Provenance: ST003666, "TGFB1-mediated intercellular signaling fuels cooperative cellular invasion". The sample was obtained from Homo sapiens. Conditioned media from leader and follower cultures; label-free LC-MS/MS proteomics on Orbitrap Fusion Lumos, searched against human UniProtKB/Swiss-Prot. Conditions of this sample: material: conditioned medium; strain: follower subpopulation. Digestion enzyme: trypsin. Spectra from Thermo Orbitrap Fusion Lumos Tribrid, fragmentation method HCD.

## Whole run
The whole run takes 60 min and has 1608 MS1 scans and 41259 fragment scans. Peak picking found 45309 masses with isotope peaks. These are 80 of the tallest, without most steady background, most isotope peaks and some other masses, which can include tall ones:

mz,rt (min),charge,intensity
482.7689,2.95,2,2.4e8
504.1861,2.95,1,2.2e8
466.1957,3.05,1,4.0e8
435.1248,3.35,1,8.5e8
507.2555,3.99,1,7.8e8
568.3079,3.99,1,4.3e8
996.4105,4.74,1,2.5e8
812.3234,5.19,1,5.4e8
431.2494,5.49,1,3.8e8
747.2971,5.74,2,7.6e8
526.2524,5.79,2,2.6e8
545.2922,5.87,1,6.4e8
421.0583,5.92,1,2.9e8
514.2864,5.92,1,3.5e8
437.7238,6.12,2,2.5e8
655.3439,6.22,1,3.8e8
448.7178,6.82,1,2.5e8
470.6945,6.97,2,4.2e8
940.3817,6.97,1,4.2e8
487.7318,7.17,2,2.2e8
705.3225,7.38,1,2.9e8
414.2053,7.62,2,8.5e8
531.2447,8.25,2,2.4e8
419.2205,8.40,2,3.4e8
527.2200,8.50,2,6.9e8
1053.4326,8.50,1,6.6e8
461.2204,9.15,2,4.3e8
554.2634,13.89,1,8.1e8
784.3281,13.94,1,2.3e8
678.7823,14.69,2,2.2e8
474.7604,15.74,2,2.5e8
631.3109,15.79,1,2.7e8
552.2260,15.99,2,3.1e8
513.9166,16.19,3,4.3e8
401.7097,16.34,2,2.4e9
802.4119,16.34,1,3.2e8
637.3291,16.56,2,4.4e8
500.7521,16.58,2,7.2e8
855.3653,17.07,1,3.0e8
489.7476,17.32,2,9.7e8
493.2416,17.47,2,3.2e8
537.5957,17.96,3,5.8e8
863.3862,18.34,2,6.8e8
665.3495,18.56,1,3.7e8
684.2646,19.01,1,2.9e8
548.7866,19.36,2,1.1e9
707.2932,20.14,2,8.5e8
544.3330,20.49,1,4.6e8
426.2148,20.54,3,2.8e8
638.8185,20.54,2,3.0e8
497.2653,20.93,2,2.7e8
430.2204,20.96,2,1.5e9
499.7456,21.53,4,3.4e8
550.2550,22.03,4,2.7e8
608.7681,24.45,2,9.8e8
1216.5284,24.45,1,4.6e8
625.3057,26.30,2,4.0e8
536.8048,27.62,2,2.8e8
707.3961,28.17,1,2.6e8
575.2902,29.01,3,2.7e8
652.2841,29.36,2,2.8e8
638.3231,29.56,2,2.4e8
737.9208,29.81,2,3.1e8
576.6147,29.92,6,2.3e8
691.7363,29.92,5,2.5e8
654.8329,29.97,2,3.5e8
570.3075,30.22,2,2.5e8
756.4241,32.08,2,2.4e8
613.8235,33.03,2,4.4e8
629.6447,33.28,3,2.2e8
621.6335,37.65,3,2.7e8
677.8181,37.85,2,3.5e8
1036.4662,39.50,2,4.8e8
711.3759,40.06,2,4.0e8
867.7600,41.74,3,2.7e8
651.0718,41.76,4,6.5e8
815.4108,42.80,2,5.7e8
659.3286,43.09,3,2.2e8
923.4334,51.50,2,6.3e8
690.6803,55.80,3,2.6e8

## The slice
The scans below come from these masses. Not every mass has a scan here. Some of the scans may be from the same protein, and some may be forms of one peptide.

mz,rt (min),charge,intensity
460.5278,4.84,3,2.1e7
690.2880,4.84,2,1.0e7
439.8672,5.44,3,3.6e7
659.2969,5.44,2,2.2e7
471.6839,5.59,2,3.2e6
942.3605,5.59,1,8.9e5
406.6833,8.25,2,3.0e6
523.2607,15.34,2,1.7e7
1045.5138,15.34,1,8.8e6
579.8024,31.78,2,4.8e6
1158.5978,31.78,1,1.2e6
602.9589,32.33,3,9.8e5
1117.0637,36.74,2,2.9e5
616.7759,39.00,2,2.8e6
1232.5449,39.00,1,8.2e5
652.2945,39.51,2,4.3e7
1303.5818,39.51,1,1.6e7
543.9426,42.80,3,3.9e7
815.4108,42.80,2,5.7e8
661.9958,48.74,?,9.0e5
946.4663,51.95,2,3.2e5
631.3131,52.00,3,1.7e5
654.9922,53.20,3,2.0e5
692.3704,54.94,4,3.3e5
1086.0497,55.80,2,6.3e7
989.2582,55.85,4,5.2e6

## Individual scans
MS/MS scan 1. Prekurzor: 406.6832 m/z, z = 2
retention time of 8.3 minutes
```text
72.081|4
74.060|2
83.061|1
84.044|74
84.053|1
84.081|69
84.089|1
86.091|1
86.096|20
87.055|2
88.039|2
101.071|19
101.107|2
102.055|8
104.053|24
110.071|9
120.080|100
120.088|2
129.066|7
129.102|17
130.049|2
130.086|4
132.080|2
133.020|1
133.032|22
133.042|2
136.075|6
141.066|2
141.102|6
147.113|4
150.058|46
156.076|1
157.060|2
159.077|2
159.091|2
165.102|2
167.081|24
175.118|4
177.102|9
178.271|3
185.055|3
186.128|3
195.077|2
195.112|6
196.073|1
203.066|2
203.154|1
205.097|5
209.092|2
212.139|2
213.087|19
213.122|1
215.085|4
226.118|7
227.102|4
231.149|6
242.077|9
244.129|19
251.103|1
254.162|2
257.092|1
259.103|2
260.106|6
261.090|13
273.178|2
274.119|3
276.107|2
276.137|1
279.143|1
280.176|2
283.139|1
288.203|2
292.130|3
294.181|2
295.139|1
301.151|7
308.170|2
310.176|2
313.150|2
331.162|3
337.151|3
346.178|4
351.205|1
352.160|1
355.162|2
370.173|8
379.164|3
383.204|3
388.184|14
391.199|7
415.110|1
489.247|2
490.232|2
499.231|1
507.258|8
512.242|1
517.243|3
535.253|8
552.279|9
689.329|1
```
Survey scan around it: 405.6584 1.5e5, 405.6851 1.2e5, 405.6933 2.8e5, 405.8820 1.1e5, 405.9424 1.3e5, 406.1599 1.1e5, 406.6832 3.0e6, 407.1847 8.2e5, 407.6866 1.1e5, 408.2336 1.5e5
Best match: KDSGFQM, probability 95%
Source protein: Serotransferrin (TF, P02787)
Identified fragments:
84.044  Imm-Q-NH3
84.081  Imm-K-NH3
88.039  Imm-D
101.071  Imm-Q
101.107  a1
104.053  Imm-M
120.080  Imm-F
150.058  y1
226.118  b2-H2O
227.102  b2-NH3
244.129  b2
260.106  y2-H2O
261.090  y2-NH3
274.119  int(SGF-H2O)
292.130  int(SGF)
313.150  b3-H2O
331.162  b3
370.173  b4-H2O
388.184  b4
507.258  a5
517.243  b5-H2O
535.253  b5

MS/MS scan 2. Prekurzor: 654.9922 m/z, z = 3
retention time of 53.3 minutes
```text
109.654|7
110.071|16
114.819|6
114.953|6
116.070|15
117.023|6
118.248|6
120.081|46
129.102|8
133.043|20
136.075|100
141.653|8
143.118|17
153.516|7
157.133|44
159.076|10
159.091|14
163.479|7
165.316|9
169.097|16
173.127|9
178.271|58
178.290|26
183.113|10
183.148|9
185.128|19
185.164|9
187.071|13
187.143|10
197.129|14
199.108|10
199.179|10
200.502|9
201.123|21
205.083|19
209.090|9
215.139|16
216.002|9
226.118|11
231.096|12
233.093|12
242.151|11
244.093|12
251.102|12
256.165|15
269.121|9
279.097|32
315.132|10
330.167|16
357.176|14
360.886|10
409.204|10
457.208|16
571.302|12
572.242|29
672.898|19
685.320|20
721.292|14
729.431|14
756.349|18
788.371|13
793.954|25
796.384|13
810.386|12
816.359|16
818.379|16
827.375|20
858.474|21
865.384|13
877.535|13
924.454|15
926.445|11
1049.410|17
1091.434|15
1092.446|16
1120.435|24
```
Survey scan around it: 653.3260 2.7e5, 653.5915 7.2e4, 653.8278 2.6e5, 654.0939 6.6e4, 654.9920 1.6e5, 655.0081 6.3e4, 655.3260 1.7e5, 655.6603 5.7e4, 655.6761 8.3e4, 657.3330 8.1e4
Best match: AIAANEADAVTLDAGLVYDA, probability 75%; or another sequence or form, probability 25%
Source protein: Serotransferrin (TF, P02787), if the peptide is right
Identified fragments:
136.075  Imm-Y
157.133  a2
185.128  b2
187.071  y2-H2O
205.083  y2
244.093  int(DAG)
256.165  b3
330.167  int(TLD)
357.176  int(ADAV)
756.349  b8
827.375  b9
926.445  b10

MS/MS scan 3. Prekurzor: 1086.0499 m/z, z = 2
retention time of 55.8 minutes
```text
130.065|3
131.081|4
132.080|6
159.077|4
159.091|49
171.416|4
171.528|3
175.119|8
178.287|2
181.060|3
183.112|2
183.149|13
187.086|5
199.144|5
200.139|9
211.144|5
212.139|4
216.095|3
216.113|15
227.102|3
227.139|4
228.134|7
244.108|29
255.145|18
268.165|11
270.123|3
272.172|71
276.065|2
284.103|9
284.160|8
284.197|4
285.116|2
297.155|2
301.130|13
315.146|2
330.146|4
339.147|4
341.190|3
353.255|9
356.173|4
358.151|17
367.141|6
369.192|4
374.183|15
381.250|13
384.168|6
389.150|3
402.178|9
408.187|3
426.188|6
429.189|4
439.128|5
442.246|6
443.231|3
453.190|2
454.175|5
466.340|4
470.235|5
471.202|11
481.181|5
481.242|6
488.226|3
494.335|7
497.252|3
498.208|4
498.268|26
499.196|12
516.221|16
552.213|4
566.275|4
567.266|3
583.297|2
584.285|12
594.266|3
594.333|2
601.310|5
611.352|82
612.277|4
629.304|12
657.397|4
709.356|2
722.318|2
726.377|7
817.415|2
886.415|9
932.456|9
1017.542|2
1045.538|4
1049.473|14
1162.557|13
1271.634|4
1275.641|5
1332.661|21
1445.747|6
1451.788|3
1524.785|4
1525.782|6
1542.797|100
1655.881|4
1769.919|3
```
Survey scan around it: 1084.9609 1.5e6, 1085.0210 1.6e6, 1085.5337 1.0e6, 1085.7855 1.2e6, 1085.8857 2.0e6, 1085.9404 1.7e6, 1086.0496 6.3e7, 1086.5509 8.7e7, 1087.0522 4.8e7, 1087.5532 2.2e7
Best match: SAGWNIPIGLLYC[Carbamidomethyl]DLPEPR, probability 99%
Source protein: Serotransferrin (TF, P02787)
Identified fragments:
131.081  a2
159.077  b2
159.091  Imm-W
175.119  y1
183.149  int(IP-CO)
200.139  int(NI-CO)
211.144  int(IP)
216.095  b3
216.113  int(GW-CO)
227.102  int(PE)
228.134  int(NI)
244.108  int(GW)
255.145  y2-NH3
268.165  int(PIG)
272.172  y2
276.065  int(C[Carbamidomethyl]D)
284.197  int(IGL)
301.130  int(WN)
315.146  int(AGW)
358.151  int(GWN)
374.183  a4
381.250  int(IPIG)
384.168  b4-H2O
389.150  int(C[Carbamidomethyl]DL)
402.178  b4
429.189  int(AGWN)
439.128  int(YC[Carbamidomethyl]D)
481.242  y4-NH3
488.226  a5
494.335  int(PIGLL)
498.208  b5-H2O
498.268  y4
499.196  b5-NH3
516.221  b5
552.213  int(LYC[Carbamidomethyl]D)
601.310  a6
611.352  y5
612.277  b6-NH3
629.304  b6
657.397  int(PIGLLY)
709.356  y6-NH3
726.377  y6
886.415  y7
1049.473  y8
1162.557  y9
1275.641  y10
1332.661  y11
1524.785  y13-H2O
1525.782  y13-NH3
1542.797  y13
1655.881  y14
1769.919  y15

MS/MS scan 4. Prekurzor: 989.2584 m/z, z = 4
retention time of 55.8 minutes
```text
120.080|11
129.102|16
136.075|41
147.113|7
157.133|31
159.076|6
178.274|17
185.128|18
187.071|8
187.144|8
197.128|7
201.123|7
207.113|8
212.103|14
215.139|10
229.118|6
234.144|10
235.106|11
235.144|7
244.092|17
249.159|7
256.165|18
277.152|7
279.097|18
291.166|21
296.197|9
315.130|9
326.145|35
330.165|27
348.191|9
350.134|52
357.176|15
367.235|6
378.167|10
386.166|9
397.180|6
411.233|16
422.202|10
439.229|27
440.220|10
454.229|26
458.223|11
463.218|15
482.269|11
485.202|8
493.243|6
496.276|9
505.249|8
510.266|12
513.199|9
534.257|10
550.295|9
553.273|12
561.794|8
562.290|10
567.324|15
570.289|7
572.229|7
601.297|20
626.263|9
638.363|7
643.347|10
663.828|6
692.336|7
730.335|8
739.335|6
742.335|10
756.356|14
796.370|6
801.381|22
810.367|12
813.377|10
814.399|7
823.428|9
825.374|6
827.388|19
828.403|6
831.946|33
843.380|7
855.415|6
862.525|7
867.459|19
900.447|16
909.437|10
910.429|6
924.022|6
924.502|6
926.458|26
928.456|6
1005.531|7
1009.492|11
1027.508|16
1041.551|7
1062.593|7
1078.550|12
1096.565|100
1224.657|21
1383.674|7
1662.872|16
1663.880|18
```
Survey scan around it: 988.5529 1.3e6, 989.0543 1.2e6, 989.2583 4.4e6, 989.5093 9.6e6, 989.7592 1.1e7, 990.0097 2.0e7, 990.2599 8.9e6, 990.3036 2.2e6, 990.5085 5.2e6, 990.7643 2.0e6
Best match: AIAANEADAVTLDAGLVYDAYLAPNNLKPVVAEFYGSK, probability 99%
Source protein: Serotransferrin (TF, P02787)
Identified fragments:
120.080  Imm-F
129.102  y1-H2O
136.075  Imm-Y
147.113  y1
157.133  a2
159.076  int(AD-CO)
185.128  b2
187.071  int(AD)
187.144  int(TL-CO)
197.128  int(PV)
201.123  int(VT)
207.113  int(AY-CO)
212.103  int(PN)
215.139  int(TL)
229.118  int(LD)
234.144  y2
235.106  int(AY)
244.092  int(NE)
249.159  int(YL-CO)
256.165  b3
277.152  int(YL)
279.097  int(YD)
291.166  y3
296.197  int(PVV)
315.130  int(ANE)
326.145  int(PNN)
330.165  int(TLD)
348.191  int(AYL)
350.134  int(YDA)
357.176  int(ADAV)
367.235  int(PVVA)
378.167  int(VYD)
386.166  int(AANE)
397.180  int(APNN)
439.229  int(PNNL)
454.229  y4
463.218  int(DAYL)
496.276  int(PVVAE)
513.199  int(YDAY)
567.324  int(PNNLK)
570.289  b6
601.297  y5
643.347  int(PVVAEF)
730.335  y6
756.356  b8
801.381  y7
810.367  b9-NH3
823.428  y15-NH3 2+
827.388  b9
831.946  y15 2+
867.459  y16 2+
900.447  y8
909.437  b10-NH3
926.458  b10
1005.531  y18 2+
1009.492  b11-H2O
1027.508  b11
1078.550  y10-H2O
1096.565  y10
1224.657  y11
1383.674  b15
1662.872  y15
1663.880  y15 isotope

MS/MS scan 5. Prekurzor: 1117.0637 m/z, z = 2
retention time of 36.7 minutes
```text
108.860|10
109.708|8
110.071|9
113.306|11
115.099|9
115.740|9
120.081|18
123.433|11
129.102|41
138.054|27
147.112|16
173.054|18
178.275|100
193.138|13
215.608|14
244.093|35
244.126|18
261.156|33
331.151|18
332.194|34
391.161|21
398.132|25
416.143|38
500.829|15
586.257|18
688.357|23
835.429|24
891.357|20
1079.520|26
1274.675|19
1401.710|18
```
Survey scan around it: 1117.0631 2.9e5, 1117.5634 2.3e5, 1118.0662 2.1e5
Best match: DGAGDVAFVKHSTIFENLANK, probability 90%
Source protein: Serotransferrin (TF, P02787)
Identified fragments:
110.071  Imm-H
120.081  Imm-F
129.102  y1-H2O
147.112  y1
173.054  b2
244.093  b3
244.126  y2-NH3
261.156  y2
332.194  y3
391.161  int(FEN)
398.132  b5-H2O
416.143  b5
586.257  b7
688.357  y6
835.429  y7
1079.520  b11-H2O

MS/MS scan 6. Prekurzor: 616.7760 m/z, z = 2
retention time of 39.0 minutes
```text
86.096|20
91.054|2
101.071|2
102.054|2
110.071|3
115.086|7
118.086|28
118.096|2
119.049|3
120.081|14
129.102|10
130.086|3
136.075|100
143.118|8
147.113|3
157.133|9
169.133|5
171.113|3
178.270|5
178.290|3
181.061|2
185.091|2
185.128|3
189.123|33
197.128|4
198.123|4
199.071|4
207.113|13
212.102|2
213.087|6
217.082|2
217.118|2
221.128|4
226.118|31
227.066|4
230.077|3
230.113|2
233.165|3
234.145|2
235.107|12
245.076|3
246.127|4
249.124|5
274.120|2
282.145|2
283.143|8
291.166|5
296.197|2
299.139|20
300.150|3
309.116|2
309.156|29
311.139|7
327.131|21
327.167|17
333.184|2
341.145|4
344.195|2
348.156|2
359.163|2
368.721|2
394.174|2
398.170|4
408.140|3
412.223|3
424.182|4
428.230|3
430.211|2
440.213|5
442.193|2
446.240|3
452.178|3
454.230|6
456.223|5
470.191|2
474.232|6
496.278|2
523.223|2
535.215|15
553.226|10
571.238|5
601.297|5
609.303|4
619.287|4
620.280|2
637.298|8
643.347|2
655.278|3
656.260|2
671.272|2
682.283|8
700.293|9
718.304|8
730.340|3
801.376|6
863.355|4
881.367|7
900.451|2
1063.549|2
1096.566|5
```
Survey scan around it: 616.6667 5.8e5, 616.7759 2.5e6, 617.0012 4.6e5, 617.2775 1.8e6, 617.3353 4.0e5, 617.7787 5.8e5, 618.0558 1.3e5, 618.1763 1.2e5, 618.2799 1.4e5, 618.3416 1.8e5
Best match: EDPQTFYYAV, probability 99%
Source protein: Serotransferrin (TF, P02787)
Identified fragments:
101.071  Imm-Q
102.054  a1
118.086  y1
120.081  Imm-F
136.075  Imm-Y
171.113  y2-H2O
189.123  y2
217.082  a2
227.066  b2-H2O
245.076  b2
309.156  int(PQT-H2O)
327.167  int(PQT)
341.145  int(DPQ)
398.170  int(YYA)
442.193  a4
452.178  b4-H2O
470.191  b4
474.232  int(PQTF)
553.226  b5-H2O
571.238  b5
637.298  int(PQTFY)
700.293  b6-H2O
718.304  b6
863.355  b7-H2O
881.367  b7

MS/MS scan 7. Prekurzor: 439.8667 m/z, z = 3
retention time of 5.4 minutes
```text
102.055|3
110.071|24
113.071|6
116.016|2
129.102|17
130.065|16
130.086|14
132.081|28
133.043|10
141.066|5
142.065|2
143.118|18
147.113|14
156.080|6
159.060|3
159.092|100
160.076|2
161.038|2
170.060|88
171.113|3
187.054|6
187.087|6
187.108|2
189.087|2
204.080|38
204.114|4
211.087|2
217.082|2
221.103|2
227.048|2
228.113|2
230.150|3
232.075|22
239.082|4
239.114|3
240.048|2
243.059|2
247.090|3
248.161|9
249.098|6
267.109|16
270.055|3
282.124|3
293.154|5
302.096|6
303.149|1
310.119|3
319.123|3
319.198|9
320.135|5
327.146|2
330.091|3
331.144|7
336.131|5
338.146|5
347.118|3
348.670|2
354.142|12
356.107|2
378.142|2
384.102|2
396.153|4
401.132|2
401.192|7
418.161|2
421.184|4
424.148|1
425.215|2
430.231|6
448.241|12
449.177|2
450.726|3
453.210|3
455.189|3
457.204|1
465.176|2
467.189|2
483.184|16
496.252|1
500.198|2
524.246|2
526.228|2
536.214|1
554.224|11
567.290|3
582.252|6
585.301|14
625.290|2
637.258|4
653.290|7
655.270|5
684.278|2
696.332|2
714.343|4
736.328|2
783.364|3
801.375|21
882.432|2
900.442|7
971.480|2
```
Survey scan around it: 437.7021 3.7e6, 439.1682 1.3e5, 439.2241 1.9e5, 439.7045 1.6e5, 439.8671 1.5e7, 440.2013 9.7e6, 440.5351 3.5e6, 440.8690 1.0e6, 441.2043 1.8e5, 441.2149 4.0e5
Best match: WC[Carbamidomethyl]AVSEHEATK, probability 99%
Source protein: Serotransferrin (TF, P02787)
Identified fragments:
102.055  Imm-E
110.071  Imm-H
129.102  y1-H2O
130.086  y1-NH3
133.043  Imm-C(cam)
147.113  y1
159.092  Imm-W
230.150  y2-H2O
248.161  y2
293.154  y5 2+
319.123  a2
319.198  y3
320.135  int(HEA-H2O)
331.144  int(C[Carbamidomethyl]AV)
336.131  int(SEH-H2O)
338.146  int(HEA)
347.118  b2
348.670  y6-H2O 2+
354.142  int(SEH)
378.142  int(EHE-H2O)
396.153  int(EHE)
401.192  y7 2+
430.231  y4-H2O
448.241  y4
450.726  y8 2+
453.210  int(VSEH)
467.189  int(EHEA)
483.184  int(SEHE)
567.290  y5-H2O
585.301  y5
696.332  y6-H2O
714.343  y6
783.364  y7-H2O
801.375  y7
882.432  y8-H2O
900.442  y8
971.480  y9

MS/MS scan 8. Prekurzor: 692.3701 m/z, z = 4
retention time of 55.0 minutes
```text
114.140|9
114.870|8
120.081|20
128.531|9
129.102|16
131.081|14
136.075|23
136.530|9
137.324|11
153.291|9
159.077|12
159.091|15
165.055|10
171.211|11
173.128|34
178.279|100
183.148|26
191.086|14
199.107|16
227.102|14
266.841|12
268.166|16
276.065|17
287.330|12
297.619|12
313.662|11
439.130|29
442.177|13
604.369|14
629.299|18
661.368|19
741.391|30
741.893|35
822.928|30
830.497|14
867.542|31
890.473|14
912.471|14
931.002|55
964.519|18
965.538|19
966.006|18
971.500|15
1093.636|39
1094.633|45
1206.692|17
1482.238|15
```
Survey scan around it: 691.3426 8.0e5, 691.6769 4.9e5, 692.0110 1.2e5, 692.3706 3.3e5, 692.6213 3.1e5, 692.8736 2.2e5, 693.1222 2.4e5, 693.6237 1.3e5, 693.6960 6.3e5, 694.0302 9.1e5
Against scan 3, this peptide measures about 595.37 Da heavier. The peaks in common include scan 3's b2 and b6. Moved by the same mass: that scan's y2 to 867.542 (y7 here), y4 to 1093.636 (y9 here).
Best match: SAGWNIPIGLLYC[Carbamidomethyl]DLPEPRKPLEK, probability 90%
Source protein: Serotransferrin (TF, P02787)
Identified fragments:
129.102  y1-H2O
131.081  a2
136.075  Imm-Y
159.077  b2
159.091  Imm-W
268.166  int(PIG)
439.130  int(YC[Carbamidomethyl]D)
629.299  b6
741.391  y12 2+
741.893  y12 2+ isotope
822.928  y13 2+
867.542  y7
964.519  y16 2+
1093.636  y9
1094.633  y9 isotope

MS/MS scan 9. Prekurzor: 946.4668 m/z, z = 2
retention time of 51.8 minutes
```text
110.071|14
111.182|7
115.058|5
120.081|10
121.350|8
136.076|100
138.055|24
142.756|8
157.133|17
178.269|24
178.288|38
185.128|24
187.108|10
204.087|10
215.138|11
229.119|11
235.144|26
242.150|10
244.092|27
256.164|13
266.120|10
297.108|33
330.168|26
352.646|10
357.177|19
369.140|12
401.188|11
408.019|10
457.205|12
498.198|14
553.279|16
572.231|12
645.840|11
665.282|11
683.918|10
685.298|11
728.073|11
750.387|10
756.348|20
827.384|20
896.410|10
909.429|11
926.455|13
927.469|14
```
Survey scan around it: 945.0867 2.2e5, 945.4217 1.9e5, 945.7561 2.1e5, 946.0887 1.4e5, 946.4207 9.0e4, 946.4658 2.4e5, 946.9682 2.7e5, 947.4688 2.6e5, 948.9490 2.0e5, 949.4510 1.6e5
Relative to scan 4, this peptide measures about 2062.09 Da lighter. Shared peaks include scan 4's b2, b3, b8, b9 and b10.
Best match: AIAANEADAVTLDAGLVYD, probability 85%; or another sequence or form, probability 15%
Source protein: Serotransferrin (TF, P02787)
Identified fragments:
136.076  Imm-Y
157.133  a2
185.128  b2
242.150  int(AGL)
244.092  int(DAG)
256.164  b3
297.108  y2
357.177  int(ADAV)
756.348  b8
827.384  b9
909.429  b10-NH3
926.455  b10

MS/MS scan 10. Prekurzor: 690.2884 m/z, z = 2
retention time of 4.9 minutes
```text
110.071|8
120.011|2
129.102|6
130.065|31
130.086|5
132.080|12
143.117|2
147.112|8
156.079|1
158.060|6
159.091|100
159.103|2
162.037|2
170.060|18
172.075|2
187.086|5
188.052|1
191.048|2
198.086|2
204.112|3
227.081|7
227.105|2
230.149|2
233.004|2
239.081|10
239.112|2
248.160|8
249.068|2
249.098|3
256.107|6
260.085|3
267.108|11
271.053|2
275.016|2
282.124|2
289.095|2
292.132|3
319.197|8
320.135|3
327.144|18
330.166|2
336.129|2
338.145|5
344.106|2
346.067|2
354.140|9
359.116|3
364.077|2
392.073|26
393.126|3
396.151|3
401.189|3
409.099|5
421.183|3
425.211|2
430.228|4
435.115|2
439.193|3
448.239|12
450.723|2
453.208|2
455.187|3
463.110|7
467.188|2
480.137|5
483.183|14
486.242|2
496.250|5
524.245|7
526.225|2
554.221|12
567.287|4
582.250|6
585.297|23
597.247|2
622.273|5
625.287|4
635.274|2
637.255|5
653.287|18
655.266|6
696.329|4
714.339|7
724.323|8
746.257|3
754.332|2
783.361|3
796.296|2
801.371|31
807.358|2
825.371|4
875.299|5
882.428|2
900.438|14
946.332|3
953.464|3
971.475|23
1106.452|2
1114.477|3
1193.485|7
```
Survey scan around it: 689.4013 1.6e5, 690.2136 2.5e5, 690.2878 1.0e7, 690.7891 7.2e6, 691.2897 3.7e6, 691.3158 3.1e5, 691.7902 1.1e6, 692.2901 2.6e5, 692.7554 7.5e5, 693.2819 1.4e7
Compared with scan 7, this peptide measures about 61.98 Da heavier. The peaks in common include that scan's y4, y5, y6, y7, y7 2+, y8, y8 2+ and y9. Moved by the same mass: that scan's b2 to 409.099.
Best match: WC[Cysteinyl]AVSEHEATK, probability 90%
Source protein: Serotransferrin (TF, P02787)
Identified fragments:
110.071  Imm-H
129.102  y1-H2O
130.086  y1-NH3
147.112  y1
159.091  Imm-W
230.149  y2-H2O
239.112  int(EH-CO)
248.160  y2
249.098  int(EH-H2O)
267.108  int(EH)
319.197  y3
320.135  int(HEA-H2O)
336.129  int(SEH-H2O)
338.145  int(HEA)
354.140  int(SEH)
393.126  int(C[Cysteinyl]AV)
396.151  int(EHE)
401.189  y7 2+
409.099  b2
430.228  y4-H2O
439.193  int(HEAT)
448.239  y4
450.723  y8 2+
453.208  int(VSEH)
467.188  int(EHEA)
480.137  b3
483.183  int(SEHE)
486.242  y9 2+
567.287  y5-H2O
585.297  y5
597.247  y10 2+
696.329  y6-H2O
714.339  y6
783.361  y7-H2O
801.371  y7
882.428  y8-H2O
900.438  y8
953.464  y9-H2O
971.475  y9
1193.485  y10

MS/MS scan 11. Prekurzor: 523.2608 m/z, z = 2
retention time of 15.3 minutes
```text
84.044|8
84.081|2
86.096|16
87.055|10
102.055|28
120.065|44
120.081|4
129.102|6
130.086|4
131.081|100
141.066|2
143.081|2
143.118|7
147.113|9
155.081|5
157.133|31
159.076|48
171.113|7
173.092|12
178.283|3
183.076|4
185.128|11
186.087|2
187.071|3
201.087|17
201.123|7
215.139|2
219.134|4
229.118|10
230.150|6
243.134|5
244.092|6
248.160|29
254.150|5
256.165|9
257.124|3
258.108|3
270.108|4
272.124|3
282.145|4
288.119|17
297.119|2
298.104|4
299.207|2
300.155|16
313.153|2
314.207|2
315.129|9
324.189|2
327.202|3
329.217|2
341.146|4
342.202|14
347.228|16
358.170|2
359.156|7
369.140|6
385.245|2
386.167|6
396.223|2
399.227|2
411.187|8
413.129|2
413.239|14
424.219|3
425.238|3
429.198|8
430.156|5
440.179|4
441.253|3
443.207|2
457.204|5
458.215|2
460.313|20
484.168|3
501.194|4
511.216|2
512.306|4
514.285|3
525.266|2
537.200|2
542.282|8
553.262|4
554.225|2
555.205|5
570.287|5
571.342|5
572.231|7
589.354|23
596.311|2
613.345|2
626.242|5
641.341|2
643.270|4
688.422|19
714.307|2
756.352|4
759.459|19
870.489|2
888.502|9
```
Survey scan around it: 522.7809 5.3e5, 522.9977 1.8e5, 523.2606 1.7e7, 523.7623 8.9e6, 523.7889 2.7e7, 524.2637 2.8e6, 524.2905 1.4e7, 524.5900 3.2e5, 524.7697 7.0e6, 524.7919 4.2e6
Relative to scan 9, this peptide measures about 846.41 Da lighter. Shared peaks include scan 9's b2, b3 and b8.
Best match: AIAANEADAVT, probability 99%
Source protein: Serotransferrin (TF, P02787)
Identified fragments:
84.044  Imm-E-H2O
86.096  Imm-L/I
87.055  Imm-N
102.055  y1-H2O
120.065  y1
157.133  a2
185.128  b2
201.123  y2-H2O
219.134  y2
256.165  b3
257.124  int(AAN)
258.108  int(ADA)
297.119  int(ANE-H2O)
299.207  a4
315.129  int(ANE)
327.202  b4
386.167  int(AANE)
424.219  b5-NH3
430.156  int(NEAD)
553.262  b6-NH3
570.287  b6
756.352  b8

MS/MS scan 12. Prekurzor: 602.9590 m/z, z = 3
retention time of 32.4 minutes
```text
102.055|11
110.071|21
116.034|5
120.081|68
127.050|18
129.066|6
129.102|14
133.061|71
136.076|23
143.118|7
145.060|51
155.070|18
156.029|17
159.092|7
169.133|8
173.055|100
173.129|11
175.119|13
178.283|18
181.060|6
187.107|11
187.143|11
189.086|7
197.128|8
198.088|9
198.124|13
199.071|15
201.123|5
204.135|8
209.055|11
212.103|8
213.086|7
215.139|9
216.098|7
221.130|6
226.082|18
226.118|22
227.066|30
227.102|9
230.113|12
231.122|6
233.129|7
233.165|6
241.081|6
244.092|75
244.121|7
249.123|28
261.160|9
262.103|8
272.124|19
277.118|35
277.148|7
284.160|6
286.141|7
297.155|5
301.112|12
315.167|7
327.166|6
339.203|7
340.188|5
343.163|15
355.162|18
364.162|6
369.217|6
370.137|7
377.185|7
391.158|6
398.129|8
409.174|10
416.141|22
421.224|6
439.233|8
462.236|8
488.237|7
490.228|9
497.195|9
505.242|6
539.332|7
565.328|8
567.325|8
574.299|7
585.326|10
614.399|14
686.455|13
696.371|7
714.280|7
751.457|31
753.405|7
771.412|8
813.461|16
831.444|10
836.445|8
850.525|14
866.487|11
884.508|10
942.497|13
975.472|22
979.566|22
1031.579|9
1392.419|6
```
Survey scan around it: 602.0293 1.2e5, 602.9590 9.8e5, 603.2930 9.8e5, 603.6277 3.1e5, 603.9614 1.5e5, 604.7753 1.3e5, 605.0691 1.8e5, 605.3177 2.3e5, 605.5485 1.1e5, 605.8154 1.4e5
Against scan 5, the neutral mass is about 426.26 Da lighter. Shared peaks include that scan's b2, b3 and b5. Shifted by that mass: scan 5's y6 to 262.103 (y2 here), y7 to 409.174 (y3 here).
Best match: DGAGDVAFVKHSTIFEN, probability 99%
Source protein: Serotransferrin (TF, P02787)
Identified fragments:
102.055  Imm-E
110.071  Imm-H
116.034  y1-NH3
120.081  Imm-F
133.061  y1
145.060  a2
173.055  b2
216.098  a3
226.082  b3-H2O
244.092  b3
262.103  y2
272.124  int(GDV)
286.141  int(DVA)
301.112  b4
343.163  int(AGDV)
391.158  y3-H2O
398.129  b5-H2O
409.174  y3
416.141  b5
439.233  int(HSTI)
497.195  b6-H2O
696.371  y12 2+

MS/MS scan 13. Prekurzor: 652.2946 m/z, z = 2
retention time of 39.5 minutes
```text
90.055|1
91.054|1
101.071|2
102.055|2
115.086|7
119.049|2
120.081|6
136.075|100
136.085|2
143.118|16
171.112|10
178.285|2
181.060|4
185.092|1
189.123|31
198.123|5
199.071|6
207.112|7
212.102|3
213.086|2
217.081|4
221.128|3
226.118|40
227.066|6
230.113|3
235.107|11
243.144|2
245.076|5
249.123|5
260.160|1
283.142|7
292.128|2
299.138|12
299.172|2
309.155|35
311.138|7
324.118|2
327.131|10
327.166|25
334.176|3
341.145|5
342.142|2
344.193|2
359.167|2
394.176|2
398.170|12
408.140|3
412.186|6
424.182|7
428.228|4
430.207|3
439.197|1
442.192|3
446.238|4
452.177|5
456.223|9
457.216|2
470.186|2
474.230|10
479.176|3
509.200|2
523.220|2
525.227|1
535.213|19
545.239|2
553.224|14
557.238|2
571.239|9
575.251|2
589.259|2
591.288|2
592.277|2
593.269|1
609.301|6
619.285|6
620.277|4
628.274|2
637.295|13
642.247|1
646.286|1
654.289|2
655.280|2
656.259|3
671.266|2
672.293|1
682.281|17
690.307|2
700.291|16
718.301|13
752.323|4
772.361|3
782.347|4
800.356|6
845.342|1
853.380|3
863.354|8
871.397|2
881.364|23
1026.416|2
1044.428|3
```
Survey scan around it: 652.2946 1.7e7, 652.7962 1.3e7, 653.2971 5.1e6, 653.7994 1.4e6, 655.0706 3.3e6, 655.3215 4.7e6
Compared with scan 6, the neutral mass is about 71.04 Da heavier. The peaks in common include that scan's b2, b4, b5, b6 and b7. Shifted by that mass: scan 6's y1 to 189.123 (y2 here), y2 to 260.160 (y3 here).
Best match: EDPQTFYYAVA, probability 99%
Source protein: Serotransferrin (TF, P02787)
Identified fragments:
90.055  y1
101.071  Imm-Q
102.055  a1
120.081  Imm-F
136.075  Imm-Y
171.112  y2-H2O
189.123  y2
217.081  a2
227.066  b2-H2O
245.076  b2
260.160  y3
309.155  int(PQT-H2O)
324.118  b3-H2O
327.166  int(PQT)
334.176  int(YAV)
341.145  int(DPQ)
394.176  int(TFY-H2O)
398.170  int(YYA)
412.186  int(TFY)
442.192  a4
452.177  b4-H2O
470.186  b4
474.230  int(PQTF)
545.239  int(FYYA)
553.224  b5-H2O
571.239  b5
575.251  int(TFYY)
637.295  int(PQTFY)
690.307  a6
700.291  b6-H2O
718.301  b6
800.356  int(PQTFYY)
863.354  b7-H2O
881.364  b7
1026.416  b8-H2O
1044.428  b8

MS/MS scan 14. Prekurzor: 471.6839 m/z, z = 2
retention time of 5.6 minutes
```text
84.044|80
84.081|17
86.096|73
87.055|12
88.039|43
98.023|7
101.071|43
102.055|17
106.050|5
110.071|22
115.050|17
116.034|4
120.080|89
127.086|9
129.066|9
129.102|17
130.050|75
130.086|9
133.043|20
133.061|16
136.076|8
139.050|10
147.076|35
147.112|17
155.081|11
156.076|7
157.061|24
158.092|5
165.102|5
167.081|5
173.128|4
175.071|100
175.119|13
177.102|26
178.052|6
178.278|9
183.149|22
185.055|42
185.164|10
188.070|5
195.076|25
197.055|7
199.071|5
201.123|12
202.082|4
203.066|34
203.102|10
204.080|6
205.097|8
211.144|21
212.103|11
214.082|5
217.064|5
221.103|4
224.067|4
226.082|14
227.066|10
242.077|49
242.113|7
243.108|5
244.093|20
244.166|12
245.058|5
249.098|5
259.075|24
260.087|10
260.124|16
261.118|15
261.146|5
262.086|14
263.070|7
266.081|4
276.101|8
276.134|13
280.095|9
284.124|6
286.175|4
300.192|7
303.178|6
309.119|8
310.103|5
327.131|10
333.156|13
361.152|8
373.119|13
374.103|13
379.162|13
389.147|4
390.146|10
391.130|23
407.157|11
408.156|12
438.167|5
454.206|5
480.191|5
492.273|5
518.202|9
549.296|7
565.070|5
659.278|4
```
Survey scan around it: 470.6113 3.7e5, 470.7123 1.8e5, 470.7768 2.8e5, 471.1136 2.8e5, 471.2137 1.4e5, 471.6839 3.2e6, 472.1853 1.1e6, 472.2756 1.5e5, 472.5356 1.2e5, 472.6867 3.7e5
Best match: DSGFQM[Oxidation]NQ, probability 99%
Source protein: Serotransferrin (TF, P02787)
Identified fragments:
84.044  Imm-Q-NH3
87.055  Imm-N
88.039  a1
101.071  Imm-Q
120.080  Imm-F
129.066  y1-H2O
130.050  y1-NH3
147.076  y1
175.071  a2
185.055  b2-H2O
203.066  b2
242.077  b3-H2O
243.108  y2-H2O
244.093  y2-NH3
260.087  b3
261.118  y2
333.156  int(GFQ)
379.162  a4
389.147  b4-H2O
390.146  y3-H2O
391.130  y3-NH3
407.157  b4
408.156  y3
480.191  int(GFQM[Oxidation])
518.202  y4-H2O

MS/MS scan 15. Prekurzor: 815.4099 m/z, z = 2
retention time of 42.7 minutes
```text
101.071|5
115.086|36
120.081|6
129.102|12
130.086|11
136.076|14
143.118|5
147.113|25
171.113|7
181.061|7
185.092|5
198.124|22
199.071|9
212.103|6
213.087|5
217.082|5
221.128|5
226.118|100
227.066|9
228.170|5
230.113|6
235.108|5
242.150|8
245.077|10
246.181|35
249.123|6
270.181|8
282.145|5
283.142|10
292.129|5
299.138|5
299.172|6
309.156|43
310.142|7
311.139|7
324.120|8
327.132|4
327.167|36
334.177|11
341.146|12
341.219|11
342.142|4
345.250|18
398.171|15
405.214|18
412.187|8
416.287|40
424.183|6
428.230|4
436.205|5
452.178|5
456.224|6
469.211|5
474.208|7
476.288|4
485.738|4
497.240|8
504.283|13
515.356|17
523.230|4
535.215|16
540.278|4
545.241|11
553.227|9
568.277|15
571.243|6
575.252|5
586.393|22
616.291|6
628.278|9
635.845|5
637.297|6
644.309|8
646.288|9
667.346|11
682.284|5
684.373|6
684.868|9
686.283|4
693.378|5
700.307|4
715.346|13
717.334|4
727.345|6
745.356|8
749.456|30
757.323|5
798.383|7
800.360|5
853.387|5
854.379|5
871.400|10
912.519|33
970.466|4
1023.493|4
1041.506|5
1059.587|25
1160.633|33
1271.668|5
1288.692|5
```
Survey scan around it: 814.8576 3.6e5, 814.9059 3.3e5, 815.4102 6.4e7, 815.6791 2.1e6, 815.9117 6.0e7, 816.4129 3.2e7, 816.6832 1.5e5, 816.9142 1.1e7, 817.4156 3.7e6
Compared with scan 13, this peptide measures about 326.23 Da heavier. The peaks in common include scan 13's b2. Shifted by that mass: that scan's y1 to 416.287 (y4 here), y2 to 515.356 (y5 here), y3 to 586.393 (y6 here).
Best match: EDPQTFYYAVAVVK, probability 99%
Source protein: Serotransferrin (TF, P02787)
Identified fragments:
101.071  Imm-Q
120.081  Imm-F
129.102  y1-H2O
130.086  y1-NH3
136.076  Imm-Y
147.113  y1
217.082  a2
227.066  b2-H2O
228.170  y2-H2O
242.150  int(AVA)
245.077  b2
246.181  y2
270.181  int(VAV)
309.156  int(PQT-H2O)
324.120  b3-H2O
327.167  int(PQT)
334.177  int(YAV)
341.146  int(DPQ)
341.219  int(AVAV)
345.250  y3
398.171  int(YYA)
405.214  int(YAVA)
412.187  int(TFY)
416.287  y4
452.178  b4-H2O
497.240  int(YYAV)
515.356  y5
545.241  int(FYYA)
553.227  b5-H2O
575.252  int(TFYY)
586.393  y6
635.845  y11-H2O 2+
637.297  int(PQTFY)
684.373  y12-H2O 2+
684.868  y12-NH3 2+
693.378  y12 2+
749.456  y7
800.360  int(PQTFYY)
912.519  y8
1059.587  y9
1160.633  y10
1271.668  y11-NH3
1288.692  y11

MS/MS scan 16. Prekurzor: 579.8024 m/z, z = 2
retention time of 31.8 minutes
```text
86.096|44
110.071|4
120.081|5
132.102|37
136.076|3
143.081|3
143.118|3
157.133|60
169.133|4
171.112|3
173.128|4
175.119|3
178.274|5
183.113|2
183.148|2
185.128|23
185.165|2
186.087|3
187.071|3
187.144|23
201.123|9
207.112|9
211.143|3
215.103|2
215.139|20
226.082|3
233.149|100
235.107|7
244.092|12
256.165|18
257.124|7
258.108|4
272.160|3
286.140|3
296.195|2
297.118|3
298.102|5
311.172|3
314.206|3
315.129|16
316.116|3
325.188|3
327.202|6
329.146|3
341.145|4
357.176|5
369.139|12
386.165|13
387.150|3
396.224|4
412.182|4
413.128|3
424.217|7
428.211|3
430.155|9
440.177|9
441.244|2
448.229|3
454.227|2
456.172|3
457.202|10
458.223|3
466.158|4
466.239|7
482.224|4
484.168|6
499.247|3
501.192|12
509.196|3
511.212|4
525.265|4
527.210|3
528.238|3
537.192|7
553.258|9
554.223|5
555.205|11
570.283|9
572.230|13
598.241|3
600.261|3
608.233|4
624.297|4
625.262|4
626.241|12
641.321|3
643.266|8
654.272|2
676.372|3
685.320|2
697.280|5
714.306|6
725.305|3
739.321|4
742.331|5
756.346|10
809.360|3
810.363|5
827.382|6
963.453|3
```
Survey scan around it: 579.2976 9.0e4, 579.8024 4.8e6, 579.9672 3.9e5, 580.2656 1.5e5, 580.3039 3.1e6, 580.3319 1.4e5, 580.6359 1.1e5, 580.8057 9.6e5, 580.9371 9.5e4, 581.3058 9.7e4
Against scan 11, this peptide measures about 113.08 Da heavier. Shared peaks include scan 11's b2, b3, b4, b6 and b8. Moved by the same mass: that scan's y1 to 233.149 (y2 here).
Best match: AIAANEADAVTL, probability 99%
Source protein: Serotransferrin (TF, P02787)
Identified fragments:
86.096  Imm-L/I
132.102  y1
143.081  int(AA)
143.118  int(AV-CO)
157.133  a2
171.112  int(AV)
173.128  int(VT-CO)
183.113  int(VT-H2O)
185.128  b2
186.087  int(AN)
187.071  int(AD)
201.123  int(VT)
215.139  y2-H2O
226.082  int(NE-H2O)
233.149  y2
244.092  int(NE)
256.165  b3
257.124  int(AAN)
258.108  int(ADA)
272.160  int(AVT)
286.140  int(DAV)
297.118  int(ANE-H2O)
314.206  y3-H2O
315.129  int(ANE)
327.202  b4
357.176  int(ADAV)
386.165  int(AANE)
387.150  int(EADA)
424.217  b5-NH3
430.155  int(NEAD)
441.244  b5
553.258  b6-NH3
570.283  b6
624.297  b7-NH3
641.321  b7
739.321  b8-NH3
756.346  b8
810.363  b9-NH3
827.382  b9

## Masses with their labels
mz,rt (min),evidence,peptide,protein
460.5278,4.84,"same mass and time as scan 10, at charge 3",WC[Cysteinyl]AVSEHEATK,TF
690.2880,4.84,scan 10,WC[Cysteinyl]AVSEHEATK,TF
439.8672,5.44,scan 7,WC[Carbamidomethyl]AVSEHEATK,TF
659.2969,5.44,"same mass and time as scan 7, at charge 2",WC[Carbamidomethyl]AVSEHEATK,TF
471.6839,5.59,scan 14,DSGFQM[Oxidation]NQ,TF
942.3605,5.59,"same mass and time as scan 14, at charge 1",DSGFQM[Oxidation]NQ,TF
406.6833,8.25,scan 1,KDSGFQM,TF
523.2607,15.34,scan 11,AIAANEADAVT,TF
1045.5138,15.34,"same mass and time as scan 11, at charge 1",AIAANEADAVT,TF
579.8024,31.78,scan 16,AIAANEADAVTL,TF
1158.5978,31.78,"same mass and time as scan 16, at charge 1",AIAANEADAVTL,TF
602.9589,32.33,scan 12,DGAGDVAFVKHSTIFEN,TF
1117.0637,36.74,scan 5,DGAGDVAFVKHSTIFENLANK,TF
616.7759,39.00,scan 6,EDPQTFYYAV,TF
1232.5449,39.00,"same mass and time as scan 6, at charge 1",EDPQTFYYAV,TF
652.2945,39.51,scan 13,EDPQTFYYAVA,TF
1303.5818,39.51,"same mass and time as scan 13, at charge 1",EDPQTFYYAVA,TF
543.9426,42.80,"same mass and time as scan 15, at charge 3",EDPQTFYYAVAVVK,TF
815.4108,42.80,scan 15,EDPQTFYYAVAVVK,TF
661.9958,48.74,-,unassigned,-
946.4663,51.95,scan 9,AIAANEADAVTLDAGLVYD,TF
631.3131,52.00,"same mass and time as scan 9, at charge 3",AIAANEADAVTLDAGLVYD,TF
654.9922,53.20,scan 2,AIAANEADAVTLDAGLVYDA (uncertain),"TF, if the peptide is right"
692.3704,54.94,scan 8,SAGWNIPIGLLYC[Carbamidomethyl]DLPEPRKPLEK,TF
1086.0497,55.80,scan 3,SAGWNIPIGLLYC[Carbamidomethyl]DLPEPR,TF
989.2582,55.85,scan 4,AIAANEADAVTLDAGLVYDAYLAPNNLKPVVAEFYGSK,TF

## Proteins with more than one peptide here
- Scans 1, 3, 4, 5, 6, 7, 8, 9, 10, 11, 12, 13, 14, 15 and 16: 14 peptides of Serotransferrin (TF, P02787). These scans cover residues 27-37, 70-130, 144-167 and 216-236 of its 698 residues. Scan 2 may belong here too.